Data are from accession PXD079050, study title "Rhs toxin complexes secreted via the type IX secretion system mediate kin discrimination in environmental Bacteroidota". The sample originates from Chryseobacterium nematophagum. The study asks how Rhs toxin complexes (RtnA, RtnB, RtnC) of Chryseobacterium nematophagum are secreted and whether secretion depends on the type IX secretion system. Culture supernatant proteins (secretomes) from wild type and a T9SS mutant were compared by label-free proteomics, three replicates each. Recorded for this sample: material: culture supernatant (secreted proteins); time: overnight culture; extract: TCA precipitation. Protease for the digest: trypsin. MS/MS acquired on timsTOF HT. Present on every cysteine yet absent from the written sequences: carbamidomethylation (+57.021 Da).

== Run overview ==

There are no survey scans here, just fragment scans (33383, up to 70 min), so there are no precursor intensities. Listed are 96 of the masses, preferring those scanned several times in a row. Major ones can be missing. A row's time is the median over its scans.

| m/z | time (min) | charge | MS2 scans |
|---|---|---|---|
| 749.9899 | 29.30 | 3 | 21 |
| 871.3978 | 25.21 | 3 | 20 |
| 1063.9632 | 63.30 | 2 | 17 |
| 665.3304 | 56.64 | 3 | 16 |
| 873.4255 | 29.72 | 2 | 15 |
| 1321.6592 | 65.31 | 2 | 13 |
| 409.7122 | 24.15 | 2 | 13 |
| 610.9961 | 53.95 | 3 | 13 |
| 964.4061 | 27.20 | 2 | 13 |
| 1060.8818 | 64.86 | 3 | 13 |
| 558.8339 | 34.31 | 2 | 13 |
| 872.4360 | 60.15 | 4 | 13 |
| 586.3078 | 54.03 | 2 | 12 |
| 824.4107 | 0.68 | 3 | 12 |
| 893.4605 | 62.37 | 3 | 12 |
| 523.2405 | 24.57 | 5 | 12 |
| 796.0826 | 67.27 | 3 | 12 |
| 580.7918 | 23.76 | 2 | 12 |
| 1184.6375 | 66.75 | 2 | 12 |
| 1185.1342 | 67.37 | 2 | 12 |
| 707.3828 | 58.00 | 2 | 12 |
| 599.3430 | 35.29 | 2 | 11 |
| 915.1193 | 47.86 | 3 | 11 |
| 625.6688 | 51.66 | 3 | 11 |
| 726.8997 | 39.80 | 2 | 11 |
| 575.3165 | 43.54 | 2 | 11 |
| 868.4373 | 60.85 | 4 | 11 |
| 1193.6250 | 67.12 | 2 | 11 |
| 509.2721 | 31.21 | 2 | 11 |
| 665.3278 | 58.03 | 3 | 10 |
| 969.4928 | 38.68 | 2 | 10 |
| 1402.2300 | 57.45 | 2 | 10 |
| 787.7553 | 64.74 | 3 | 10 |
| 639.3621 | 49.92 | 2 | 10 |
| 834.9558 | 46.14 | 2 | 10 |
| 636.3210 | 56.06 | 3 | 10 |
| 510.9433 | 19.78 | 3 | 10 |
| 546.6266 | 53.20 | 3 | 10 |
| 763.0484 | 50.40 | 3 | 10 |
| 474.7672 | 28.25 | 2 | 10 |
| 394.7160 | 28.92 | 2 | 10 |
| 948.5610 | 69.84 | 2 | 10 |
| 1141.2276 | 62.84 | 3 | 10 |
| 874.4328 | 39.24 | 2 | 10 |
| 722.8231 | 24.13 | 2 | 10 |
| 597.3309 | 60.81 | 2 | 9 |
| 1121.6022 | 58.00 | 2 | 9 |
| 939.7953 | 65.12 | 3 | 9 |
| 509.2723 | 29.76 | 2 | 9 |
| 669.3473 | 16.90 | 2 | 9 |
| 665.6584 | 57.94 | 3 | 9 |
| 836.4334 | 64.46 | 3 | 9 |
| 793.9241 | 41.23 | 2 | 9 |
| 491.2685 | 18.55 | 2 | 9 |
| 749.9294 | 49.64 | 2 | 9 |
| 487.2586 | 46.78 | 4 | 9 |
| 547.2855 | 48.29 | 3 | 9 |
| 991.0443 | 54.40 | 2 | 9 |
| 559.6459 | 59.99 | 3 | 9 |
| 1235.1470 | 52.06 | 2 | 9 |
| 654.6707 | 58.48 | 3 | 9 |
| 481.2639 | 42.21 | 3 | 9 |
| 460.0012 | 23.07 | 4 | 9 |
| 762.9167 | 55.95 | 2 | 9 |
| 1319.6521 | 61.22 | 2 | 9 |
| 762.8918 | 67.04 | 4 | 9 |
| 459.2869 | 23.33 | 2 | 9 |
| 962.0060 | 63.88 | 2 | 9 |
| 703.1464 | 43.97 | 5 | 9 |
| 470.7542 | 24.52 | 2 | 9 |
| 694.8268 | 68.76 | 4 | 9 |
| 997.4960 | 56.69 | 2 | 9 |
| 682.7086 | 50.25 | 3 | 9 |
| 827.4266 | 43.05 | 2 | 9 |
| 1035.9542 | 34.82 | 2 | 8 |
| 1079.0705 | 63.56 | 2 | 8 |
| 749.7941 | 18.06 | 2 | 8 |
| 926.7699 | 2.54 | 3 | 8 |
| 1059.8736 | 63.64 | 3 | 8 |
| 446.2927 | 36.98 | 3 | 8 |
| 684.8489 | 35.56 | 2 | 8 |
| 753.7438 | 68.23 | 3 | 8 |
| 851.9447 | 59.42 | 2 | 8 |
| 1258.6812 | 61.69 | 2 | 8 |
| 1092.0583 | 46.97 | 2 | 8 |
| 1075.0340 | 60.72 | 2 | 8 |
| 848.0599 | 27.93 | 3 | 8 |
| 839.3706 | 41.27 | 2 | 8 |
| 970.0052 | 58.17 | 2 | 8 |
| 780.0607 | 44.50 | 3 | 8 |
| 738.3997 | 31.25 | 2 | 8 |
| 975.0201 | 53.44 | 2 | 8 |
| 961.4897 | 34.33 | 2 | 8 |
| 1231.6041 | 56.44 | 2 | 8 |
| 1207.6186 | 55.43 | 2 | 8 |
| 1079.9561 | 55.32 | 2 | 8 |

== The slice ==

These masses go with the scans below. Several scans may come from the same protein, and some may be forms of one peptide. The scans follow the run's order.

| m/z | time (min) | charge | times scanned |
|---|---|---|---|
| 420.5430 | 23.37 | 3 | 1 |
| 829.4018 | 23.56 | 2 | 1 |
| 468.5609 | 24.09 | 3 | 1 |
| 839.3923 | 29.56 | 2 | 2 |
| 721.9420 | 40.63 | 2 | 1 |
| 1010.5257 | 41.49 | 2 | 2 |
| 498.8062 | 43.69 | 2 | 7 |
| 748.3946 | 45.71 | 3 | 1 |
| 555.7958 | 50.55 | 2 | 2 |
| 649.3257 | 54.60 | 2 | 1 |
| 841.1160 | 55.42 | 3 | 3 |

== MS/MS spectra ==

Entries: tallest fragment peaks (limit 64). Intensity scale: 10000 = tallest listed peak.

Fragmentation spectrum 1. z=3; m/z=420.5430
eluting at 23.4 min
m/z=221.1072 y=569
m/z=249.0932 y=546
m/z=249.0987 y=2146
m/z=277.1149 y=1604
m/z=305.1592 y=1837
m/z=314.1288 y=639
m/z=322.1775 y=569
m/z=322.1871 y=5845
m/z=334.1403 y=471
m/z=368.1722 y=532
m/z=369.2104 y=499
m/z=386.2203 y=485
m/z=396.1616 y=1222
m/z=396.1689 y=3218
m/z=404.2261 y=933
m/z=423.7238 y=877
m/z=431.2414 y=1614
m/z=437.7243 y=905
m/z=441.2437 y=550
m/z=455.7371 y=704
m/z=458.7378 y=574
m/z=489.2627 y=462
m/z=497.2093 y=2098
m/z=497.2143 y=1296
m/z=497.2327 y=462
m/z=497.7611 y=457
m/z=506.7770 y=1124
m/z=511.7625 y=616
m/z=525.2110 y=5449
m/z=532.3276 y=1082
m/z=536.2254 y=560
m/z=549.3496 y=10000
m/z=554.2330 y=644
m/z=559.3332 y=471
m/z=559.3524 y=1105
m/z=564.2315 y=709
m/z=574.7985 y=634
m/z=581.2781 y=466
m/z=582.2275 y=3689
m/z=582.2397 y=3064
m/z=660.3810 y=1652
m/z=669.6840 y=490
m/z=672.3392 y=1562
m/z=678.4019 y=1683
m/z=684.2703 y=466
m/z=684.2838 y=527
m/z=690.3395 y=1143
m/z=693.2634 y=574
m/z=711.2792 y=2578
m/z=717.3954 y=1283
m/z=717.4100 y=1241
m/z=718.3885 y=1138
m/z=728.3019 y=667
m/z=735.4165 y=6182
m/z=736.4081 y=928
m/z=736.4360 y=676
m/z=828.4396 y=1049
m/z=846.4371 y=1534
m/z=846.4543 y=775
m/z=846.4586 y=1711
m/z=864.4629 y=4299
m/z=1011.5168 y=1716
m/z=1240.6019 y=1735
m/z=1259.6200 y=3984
Proposed sequence: unknown

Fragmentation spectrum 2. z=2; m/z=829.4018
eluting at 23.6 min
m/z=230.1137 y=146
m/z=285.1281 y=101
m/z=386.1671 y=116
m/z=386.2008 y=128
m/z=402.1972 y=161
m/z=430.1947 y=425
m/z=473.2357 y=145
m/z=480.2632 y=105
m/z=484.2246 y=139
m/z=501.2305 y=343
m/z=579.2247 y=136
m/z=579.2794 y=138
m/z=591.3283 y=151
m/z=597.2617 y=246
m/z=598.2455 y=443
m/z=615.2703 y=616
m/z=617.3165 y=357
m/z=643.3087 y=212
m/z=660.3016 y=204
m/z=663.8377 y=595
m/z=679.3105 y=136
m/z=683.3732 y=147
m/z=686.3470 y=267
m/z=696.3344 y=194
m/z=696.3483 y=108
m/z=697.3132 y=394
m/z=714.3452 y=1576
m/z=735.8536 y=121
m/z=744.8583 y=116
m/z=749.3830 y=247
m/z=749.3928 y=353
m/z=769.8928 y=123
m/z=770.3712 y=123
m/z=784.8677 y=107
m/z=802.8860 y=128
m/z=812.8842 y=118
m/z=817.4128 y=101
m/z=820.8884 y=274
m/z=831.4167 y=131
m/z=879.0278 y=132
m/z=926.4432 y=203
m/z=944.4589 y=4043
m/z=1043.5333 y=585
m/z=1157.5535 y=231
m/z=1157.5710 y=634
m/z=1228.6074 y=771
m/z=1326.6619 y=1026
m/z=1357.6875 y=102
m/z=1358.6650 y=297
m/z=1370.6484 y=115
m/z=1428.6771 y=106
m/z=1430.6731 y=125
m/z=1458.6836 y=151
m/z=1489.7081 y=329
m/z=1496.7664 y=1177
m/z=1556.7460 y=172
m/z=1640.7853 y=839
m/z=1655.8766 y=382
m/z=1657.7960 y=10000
Proposed sequence: TQAEANVPTEHGTFR
Estimated confidence: 99%
Runners-up: -
Protein: GTP cyclohydrolase-2 (ribA, A0A3M7TB54)
Annotated peaks: {"1657.7960": "p", "944.4589": "y8", "714.3452": "b7", "1228.6074": "y11", "1157.5710": "y10", "615.2703": "b6", "1043.5333": "y9", "598.2455": "b6-NH3", "430.1947": "b4", "697.3132": "b7-NH3", "617.3165": "y5", "501.2305": "b5", "820.8884": "p-NH3++", "686.3470": "a7", "597.2617": "b6-H2O", "660.3016": "b13-NH3++", "926.4432": "y8-H2O", "696.3344": "b7-H2O", "1556.7460": "y14", "402.1972": "a4", "230.1137": "b2", "473.2357": "a5", "770.3712": "y14-NH3++", "386.1671": "int(AEAN)", "1428.6771": "y13", "480.2632": "y4"}

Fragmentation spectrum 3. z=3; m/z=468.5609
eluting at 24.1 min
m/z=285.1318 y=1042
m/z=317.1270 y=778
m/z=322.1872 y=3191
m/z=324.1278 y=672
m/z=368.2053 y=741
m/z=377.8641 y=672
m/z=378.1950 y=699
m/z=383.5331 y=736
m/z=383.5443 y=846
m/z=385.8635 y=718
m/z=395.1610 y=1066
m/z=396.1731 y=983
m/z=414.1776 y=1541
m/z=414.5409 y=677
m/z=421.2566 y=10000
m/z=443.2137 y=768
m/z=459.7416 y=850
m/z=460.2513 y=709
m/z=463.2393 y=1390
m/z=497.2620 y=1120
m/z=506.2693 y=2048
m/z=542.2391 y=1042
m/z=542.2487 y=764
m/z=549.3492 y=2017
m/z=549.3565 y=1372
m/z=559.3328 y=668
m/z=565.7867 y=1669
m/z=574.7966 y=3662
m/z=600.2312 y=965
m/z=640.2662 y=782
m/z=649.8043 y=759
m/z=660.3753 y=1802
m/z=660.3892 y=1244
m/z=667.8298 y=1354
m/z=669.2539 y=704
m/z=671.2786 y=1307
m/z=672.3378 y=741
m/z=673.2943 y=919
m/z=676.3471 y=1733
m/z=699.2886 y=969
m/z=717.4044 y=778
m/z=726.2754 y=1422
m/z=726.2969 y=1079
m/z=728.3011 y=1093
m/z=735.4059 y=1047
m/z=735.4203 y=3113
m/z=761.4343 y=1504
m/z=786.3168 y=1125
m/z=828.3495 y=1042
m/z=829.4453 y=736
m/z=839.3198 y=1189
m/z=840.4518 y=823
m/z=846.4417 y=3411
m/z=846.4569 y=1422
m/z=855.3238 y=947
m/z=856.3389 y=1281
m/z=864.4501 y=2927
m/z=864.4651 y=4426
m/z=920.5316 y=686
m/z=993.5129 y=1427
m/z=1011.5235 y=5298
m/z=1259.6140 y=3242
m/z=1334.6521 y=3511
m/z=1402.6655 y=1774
Proposed sequence: NYDGLLGYGEFR
Estimated confidence: 60%
Runners-up: none of these 40%
Protein: DUF5103 domain-containing protein (D1631_16170, A0A3M7TIJ4), if the peptide is right
Annotated peaks: {"1011.5235": "y9", "322.1872": "y2", "506.2693": "y9++", "993.5129": "y9-H2O", "497.2620": "y9-H2O++"}

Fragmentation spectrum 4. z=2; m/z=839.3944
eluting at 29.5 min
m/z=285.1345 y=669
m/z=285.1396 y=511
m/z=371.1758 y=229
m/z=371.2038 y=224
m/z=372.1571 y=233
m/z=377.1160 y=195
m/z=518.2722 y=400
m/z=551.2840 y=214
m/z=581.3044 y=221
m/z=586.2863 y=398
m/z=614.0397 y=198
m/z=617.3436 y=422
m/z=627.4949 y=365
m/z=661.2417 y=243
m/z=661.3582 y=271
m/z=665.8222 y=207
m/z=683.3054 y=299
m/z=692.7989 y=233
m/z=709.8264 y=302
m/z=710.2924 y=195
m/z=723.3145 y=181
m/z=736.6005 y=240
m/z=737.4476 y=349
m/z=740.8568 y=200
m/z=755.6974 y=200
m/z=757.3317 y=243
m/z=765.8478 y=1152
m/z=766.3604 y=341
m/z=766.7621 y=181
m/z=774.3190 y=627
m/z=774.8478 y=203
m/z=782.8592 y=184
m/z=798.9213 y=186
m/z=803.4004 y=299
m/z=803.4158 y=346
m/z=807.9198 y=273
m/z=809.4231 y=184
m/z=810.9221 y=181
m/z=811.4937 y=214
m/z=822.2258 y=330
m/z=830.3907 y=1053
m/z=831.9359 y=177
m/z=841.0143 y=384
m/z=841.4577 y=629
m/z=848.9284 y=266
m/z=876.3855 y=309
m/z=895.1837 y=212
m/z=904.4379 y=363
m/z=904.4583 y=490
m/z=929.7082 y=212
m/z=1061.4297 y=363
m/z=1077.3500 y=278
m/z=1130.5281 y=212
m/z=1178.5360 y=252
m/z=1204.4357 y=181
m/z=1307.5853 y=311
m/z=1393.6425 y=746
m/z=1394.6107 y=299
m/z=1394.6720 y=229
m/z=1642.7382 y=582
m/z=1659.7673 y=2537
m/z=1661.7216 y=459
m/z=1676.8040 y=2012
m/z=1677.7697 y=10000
Proposed sequence: FHSECITGEVFHSK
Estimated confidence: 99%
Runners-up: -
Protein: GTP cyclohydrolase-2 (ribA, A0A3M7TB54)
Annotated peaks: {"1677.7697": "p", "765.8478": "y13++", "830.3907": "p-H2O++", "1393.6425": "y12", "285.1345": "b2", "774.3190": "b6", "904.4583": "y8", "617.3436": "y5", "518.2722": "y4", "1061.4297": "b9", "1307.5853": "b11", "803.4004": "y7", "661.2417": "b5", "757.3317": "b13-H2O++", "371.2038": "y3"}

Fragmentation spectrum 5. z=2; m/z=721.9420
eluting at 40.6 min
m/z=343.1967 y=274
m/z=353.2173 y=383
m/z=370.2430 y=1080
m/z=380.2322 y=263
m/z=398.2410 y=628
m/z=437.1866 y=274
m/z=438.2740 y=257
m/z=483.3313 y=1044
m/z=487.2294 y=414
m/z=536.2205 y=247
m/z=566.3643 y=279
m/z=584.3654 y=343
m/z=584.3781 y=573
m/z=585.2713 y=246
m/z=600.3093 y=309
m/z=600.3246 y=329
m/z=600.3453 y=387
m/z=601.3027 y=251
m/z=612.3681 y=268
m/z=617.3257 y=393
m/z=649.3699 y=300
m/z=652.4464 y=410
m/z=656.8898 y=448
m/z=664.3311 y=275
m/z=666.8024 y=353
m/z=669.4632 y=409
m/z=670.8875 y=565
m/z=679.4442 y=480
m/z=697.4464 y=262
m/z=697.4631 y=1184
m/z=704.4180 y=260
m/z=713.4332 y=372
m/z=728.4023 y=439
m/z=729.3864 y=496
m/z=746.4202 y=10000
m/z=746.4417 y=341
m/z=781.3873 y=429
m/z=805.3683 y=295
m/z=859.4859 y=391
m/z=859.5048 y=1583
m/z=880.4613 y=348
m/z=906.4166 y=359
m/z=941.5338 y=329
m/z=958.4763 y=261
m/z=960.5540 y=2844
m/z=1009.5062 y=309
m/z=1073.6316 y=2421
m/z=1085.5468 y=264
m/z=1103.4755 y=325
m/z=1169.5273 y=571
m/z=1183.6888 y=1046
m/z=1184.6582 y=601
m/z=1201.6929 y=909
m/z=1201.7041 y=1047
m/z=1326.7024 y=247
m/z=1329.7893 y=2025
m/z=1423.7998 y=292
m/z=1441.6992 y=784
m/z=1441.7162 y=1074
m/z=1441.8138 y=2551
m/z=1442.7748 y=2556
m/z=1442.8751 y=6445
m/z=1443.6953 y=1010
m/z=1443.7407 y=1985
Proposed sequence: IKQLTIPFNQLK
Estimated confidence: 99%
Runners-up: -
Protein: Leucine-rich repeat domain-containing protein (D1632_07175, A0A3M7LBI9)
Annotated peaks: {"746.4202": "y6", "1442.8751": "p", "960.5540": "y8", "1073.6316": "y9", "1329.7893": "y11", "859.5048": "y7", "697.4631": "b6", "370.2430": "b3", "1183.6888": "b10", "483.3313": "b4", "1201.6929": "y10", "1184.6582": "y10-NH3", "584.3781": "b5", "729.3864": "y6-NH3", "679.4442": "b6-H2O", "656.8898": "y11-NH3++", "487.2294": "int(PFNQ)", "669.4632": "a6", "353.2173": "b3-NH3", "713.4332": "p-NH3++", "649.3699": "y5", "566.3643": "b5-H2O", "343.1967": "int(QLT)"}

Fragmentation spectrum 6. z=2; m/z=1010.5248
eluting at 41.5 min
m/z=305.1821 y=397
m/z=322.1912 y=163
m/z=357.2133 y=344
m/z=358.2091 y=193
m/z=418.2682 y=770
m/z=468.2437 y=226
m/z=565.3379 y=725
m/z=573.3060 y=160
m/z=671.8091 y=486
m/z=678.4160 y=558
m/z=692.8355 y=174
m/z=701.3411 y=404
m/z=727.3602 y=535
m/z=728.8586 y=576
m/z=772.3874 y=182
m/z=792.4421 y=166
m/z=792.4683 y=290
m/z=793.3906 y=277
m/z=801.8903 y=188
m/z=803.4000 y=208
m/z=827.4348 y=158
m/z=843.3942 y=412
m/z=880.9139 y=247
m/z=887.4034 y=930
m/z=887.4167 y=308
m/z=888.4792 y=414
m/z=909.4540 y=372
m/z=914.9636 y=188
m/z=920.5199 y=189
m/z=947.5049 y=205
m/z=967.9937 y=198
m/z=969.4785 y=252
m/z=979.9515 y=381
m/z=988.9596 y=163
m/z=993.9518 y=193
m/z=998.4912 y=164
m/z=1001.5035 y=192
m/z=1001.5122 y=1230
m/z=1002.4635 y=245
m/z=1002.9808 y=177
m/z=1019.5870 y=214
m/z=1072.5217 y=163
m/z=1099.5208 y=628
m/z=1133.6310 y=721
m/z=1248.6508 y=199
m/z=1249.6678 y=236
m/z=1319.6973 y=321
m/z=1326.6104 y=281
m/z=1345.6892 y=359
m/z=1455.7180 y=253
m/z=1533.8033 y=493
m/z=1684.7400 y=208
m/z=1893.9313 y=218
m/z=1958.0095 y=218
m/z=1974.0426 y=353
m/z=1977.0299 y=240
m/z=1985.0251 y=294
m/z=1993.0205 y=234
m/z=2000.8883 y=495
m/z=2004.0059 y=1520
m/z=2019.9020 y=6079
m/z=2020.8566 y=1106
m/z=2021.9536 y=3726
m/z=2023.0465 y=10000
Proposed sequence: KIDQSEADNVQNLFLTGK
Estimated confidence: 99%
Runners-up: -
Protein: Leucine-rich repeat domain-containing protein (D1632_07175, A0A3M7LBI9)
Annotated peaks: {"1001.5122": "p-H2O++", "418.2682": "y4", "565.3379": "y5", "1133.6310": "y10", "678.4160": "y6", "671.8091": "b12++", "701.3411": "b6", "305.1821": "y3", "357.2133": "b3", "1319.6973": "y12", "887.4167": "b8", "792.4683": "y7", "793.3906": "b14-NH3++", "1455.7180": "b13", "880.9139": "y16-H2O++", "468.2437": "b4-NH3", "1019.5870": "y9", "1248.6508": "y11", "920.5199": "y8", "801.8903": "b14++", "772.3874": "b7"}

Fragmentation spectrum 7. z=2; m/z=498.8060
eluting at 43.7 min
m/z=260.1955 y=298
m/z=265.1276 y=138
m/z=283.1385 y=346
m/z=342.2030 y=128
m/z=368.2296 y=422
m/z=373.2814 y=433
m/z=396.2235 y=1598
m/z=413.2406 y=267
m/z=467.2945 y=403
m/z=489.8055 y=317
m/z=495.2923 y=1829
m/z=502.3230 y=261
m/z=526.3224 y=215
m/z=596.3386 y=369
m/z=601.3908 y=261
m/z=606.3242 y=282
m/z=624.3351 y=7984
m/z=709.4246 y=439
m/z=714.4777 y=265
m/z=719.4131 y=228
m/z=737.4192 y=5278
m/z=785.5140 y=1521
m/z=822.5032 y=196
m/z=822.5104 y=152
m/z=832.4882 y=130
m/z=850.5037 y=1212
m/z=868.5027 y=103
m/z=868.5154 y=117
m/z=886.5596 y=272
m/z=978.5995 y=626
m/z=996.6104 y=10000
Proposed sequence: not identified

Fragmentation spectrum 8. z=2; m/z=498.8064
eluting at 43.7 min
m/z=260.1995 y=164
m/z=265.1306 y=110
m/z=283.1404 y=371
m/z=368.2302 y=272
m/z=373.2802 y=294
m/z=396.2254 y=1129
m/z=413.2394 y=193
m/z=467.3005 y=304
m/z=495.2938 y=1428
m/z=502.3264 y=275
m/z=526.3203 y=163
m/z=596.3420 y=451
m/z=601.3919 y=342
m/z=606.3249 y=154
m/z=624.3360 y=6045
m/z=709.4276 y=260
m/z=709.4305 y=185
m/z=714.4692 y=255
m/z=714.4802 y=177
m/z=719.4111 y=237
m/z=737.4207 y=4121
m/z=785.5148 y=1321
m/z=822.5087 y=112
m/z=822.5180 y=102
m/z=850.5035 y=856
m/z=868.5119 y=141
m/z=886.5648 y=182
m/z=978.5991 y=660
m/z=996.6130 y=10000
Proposed sequence: not identified

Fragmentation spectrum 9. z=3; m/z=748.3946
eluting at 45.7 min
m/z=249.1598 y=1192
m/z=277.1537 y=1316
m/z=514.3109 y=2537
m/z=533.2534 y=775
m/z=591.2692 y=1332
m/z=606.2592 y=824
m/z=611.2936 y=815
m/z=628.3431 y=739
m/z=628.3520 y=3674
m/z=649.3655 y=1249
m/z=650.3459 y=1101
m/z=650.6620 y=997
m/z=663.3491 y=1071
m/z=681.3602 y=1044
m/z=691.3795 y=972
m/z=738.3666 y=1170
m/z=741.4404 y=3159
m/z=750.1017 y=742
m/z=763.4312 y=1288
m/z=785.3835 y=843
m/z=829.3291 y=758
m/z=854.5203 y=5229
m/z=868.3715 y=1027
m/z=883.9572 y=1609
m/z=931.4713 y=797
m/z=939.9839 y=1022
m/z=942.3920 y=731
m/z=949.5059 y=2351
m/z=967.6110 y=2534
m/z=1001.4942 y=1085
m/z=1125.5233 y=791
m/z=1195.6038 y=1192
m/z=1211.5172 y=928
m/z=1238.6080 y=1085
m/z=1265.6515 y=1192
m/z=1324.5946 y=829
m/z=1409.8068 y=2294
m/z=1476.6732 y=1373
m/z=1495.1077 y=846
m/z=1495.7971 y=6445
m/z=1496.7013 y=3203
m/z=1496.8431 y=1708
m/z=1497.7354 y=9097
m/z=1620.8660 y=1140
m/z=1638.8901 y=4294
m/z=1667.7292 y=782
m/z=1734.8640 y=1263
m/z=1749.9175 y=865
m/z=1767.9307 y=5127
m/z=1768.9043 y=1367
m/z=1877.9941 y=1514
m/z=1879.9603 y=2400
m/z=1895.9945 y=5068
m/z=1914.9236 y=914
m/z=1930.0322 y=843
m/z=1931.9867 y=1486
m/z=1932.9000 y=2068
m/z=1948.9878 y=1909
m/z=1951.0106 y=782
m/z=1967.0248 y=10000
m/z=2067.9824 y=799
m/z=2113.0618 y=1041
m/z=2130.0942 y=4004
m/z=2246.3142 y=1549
Proposed sequence: IYAQENDLDDVILLNPNKR
Estimated confidence: 99%
Runners-up: -
Protein: Aminodeoxychorismate lyase (D1632_06275, A0A3M7L931)
Annotated peaks: {"1967.0248": "y17", "854.5203": "y7", "1767.9307": "y15", "1895.9945": "y16", "1638.8901": "y14", "2130.0942": "y18", "628.3520": "y5", "741.4404": "y6", "514.3109": "y4", "967.6110": "y8", "1409.8068": "y12", "1948.9878": "y17-H2O", "1877.9941": "y16-H2O", "277.1537": "b2", "249.1598": "a2", "1620.8660": "y14-H2O", "2113.0618": "y18-NH3", "939.9839": "y16-NH3++", "1749.9175": "y15-H2O"}

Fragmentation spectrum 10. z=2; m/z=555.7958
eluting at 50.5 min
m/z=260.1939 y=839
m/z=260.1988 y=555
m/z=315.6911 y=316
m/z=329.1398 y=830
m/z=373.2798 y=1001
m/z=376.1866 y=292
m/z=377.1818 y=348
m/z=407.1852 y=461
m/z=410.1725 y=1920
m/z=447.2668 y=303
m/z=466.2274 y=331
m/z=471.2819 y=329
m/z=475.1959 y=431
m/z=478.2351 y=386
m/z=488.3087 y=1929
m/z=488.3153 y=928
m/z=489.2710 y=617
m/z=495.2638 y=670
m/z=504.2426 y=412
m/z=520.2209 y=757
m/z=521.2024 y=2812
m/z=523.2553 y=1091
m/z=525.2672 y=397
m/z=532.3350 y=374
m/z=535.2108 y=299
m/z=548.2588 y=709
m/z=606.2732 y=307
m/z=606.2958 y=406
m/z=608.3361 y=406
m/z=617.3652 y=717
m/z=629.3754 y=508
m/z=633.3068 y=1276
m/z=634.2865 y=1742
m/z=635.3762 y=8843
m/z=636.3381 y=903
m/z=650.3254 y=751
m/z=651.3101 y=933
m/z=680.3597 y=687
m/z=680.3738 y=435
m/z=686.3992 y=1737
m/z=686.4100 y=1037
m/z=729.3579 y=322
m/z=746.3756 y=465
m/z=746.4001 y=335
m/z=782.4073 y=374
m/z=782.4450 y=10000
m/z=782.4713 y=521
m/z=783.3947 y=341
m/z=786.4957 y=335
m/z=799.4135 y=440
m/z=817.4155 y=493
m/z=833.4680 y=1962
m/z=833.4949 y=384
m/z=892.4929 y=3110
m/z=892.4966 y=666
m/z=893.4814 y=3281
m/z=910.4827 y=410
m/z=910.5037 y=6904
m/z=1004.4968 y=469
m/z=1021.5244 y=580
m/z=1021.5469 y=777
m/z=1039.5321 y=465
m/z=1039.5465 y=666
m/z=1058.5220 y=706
Proposed sequence: AEQFFDLLK
Estimated confidence: 99%
Runners-up: -
Protein: Uncharacterized protein (D1631_13490, A0A3M7L9G6)
Annotated peaks: {"782.4450": "y6", "635.3762": "y5", "910.5037": "y7", "893.4814": "y7-NH3", "892.4929": "y7-H2O", "488.3087": "y4", "410.1725": "int(FFD)", "523.2553": "int(FFDL)", "373.2798": "y3", "617.3652": "y5-H2O", "1039.5465": "y8", "489.2710": "int(FDLL)", "260.1988": "y2", "471.2819": "y4-NH3", "376.1866": "int(FDL)"}

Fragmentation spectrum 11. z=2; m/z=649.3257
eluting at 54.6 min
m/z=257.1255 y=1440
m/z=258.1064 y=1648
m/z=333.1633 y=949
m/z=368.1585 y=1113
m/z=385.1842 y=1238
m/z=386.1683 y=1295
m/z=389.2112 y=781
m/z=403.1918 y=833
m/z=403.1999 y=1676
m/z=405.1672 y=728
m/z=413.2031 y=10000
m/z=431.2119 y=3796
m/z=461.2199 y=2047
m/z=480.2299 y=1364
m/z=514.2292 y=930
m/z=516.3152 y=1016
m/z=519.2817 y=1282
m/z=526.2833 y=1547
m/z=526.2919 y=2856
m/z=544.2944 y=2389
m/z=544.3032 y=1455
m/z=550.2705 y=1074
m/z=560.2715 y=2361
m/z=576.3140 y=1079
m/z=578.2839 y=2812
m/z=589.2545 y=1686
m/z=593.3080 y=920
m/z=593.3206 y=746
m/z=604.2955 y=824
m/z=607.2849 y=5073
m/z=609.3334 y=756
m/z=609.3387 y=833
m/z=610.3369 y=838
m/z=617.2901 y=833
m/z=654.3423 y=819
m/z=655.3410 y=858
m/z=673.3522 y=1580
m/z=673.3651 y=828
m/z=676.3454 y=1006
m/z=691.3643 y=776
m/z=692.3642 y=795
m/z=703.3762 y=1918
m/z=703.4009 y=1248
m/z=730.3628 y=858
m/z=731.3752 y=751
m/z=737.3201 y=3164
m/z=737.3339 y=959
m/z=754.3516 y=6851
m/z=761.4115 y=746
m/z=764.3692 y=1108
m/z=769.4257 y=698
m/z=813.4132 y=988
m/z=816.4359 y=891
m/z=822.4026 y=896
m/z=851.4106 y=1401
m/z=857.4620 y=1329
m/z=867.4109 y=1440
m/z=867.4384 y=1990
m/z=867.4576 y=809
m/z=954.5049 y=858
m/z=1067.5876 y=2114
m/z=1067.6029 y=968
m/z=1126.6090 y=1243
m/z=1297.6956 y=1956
Proposed sequence: TDITIFGFQQQ
Estimated confidence: 99%
Runners-up: -
Protein: Leucine-rich repeat domain-containing protein (D1632_07175, A0A3M7LBI9)
Annotated peaks: {"413.2031": "b4-H2O", "754.3516": "y6", "607.2849": "y5", "431.2119": "b4", "737.3201": "y6-NH3", "544.2944": "b5", "867.4384": "y7", "258.1064": "y2-NH3", "673.3522": "b6-H2O", "526.2833": "b5-H2O", "257.1255": "y2-H2O", "386.1683": "y3-NH3", "385.1842": "y3-H2O", "550.2705": "y4", "730.3628": "b7-H2O", "403.1918": "y3", "691.3643": "b6"}

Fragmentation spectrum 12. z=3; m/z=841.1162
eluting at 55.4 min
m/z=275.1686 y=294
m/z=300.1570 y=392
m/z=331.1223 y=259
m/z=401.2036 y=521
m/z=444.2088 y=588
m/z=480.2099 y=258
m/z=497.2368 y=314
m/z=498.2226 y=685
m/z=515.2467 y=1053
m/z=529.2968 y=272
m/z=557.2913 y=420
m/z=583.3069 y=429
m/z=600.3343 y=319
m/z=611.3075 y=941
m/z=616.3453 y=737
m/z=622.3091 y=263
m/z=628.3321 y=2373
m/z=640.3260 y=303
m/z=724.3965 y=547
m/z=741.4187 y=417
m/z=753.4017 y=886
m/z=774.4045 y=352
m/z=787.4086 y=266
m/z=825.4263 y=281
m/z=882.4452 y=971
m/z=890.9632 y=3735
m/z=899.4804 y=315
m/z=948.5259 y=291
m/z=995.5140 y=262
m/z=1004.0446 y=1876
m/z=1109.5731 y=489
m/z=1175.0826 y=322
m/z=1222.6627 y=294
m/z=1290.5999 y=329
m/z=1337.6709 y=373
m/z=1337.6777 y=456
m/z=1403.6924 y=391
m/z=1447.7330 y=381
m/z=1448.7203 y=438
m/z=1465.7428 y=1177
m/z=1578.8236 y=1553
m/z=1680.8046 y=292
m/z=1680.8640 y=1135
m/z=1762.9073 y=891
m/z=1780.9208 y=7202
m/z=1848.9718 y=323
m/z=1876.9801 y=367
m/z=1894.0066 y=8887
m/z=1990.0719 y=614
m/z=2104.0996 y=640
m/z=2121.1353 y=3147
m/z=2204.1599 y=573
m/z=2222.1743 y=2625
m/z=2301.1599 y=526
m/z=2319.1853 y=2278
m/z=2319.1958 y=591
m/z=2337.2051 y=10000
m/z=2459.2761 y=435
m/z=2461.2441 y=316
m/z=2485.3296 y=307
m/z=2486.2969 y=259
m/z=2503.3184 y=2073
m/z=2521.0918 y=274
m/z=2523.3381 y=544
Proposed sequence: AIDTNLLTTLQDLNIEHNQVQK
Estimated confidence: 99%
Runners-up: -
Protein: Leucine-rich repeat domain-containing protein (D1632_07175, A0A3M7LBI9)
Annotated peaks: {"2337.2051": "y20", "1894.0066": "y16", "1780.9208": "y15", "890.9632": "y15++", "2121.1353": "y18", "2222.1743": "y19", "628.3321": "b6", "1004.0446": "y17++", "1578.8236": "y13", "1465.7428": "y12", "515.2467": "b5", "882.4452": "y7", "611.3075": "b6-NH3", "1762.9073": "y15-H2O", "753.4017": "y6", "616.3453": "y5", "498.2226": "b5-NH3", "2104.0996": "y18-NH3", "1990.0719": "y17-NH3", "2319.1958": "y20-H2O", "444.2088": "int(IDTN)", "2204.1599": "y19-H2O", "724.3965": "b7-NH3", "401.2036": "b4", "1109.5731": "y9", "1337.6777": "y11", "1448.7203": "y12-NH3", "741.4187": "b7", "300.1570": "b3", "1447.7330": "y12-H2O", "1876.9801": "y16-NH3", "600.3343": "a6", "497.2368": "b5-H2O", "275.1686": "y2", "1222.6627": "y10"}

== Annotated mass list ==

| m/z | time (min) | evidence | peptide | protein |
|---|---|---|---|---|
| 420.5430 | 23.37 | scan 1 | not assigned | - |
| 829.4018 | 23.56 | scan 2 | TQAEANVPTEHGTFR | ribA |
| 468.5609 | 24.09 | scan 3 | NYDGLLGYGEFR (uncertain) | DUF5103 domain-containing protein (A0A3M7TIJ4), if the peptide is right |
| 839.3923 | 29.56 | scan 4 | FHSECITGEVFHSK | ribA |
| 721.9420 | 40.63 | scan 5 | IKQLTIPFNQLK | Leucine-rich repeat domain-containing protein (A0A3M7LBI9) |
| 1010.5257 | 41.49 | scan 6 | KIDQSEADNVQNLFLTGK | Leucine-rich repeat domain-containing protein (A0A3M7LBI9) |
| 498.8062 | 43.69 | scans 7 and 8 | not assigned | - |
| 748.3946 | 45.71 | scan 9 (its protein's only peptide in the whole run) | IYAQENDLDDVILLNPNKR | Aminodeoxychorismate lyase (A0A3M7L931) (rests on one peptide) |
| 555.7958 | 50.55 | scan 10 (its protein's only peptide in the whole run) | AEQFFDLLK | Uncharacterized protein (A0A3M7L9G6) (rests on one peptide) |
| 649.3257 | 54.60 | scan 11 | TDITIFGFQQQ | Leucine-rich repeat domain-containing protein (A0A3M7LBI9) |
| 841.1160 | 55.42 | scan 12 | AIDTNLLTTLQDLNIEHNQVQK | Leucine-rich repeat domain-containing protein (A0A3M7LBI9) |

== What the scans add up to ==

- Scans 2 and 4: 2 peptides of GTP cyclohydrolase-2 (ribA, A0A3M7TB54). These scans cover residues 4-18 and 50-63 of its 198 residues.
- Scans 5, 6, 11 and 12: 4 peptides of Leucine-rich repeat domain-containing protein (D1632_07175, A0A3M7LBI9). These scans cover residues 46-63, 140-173 and 203-213 of its 213 residues.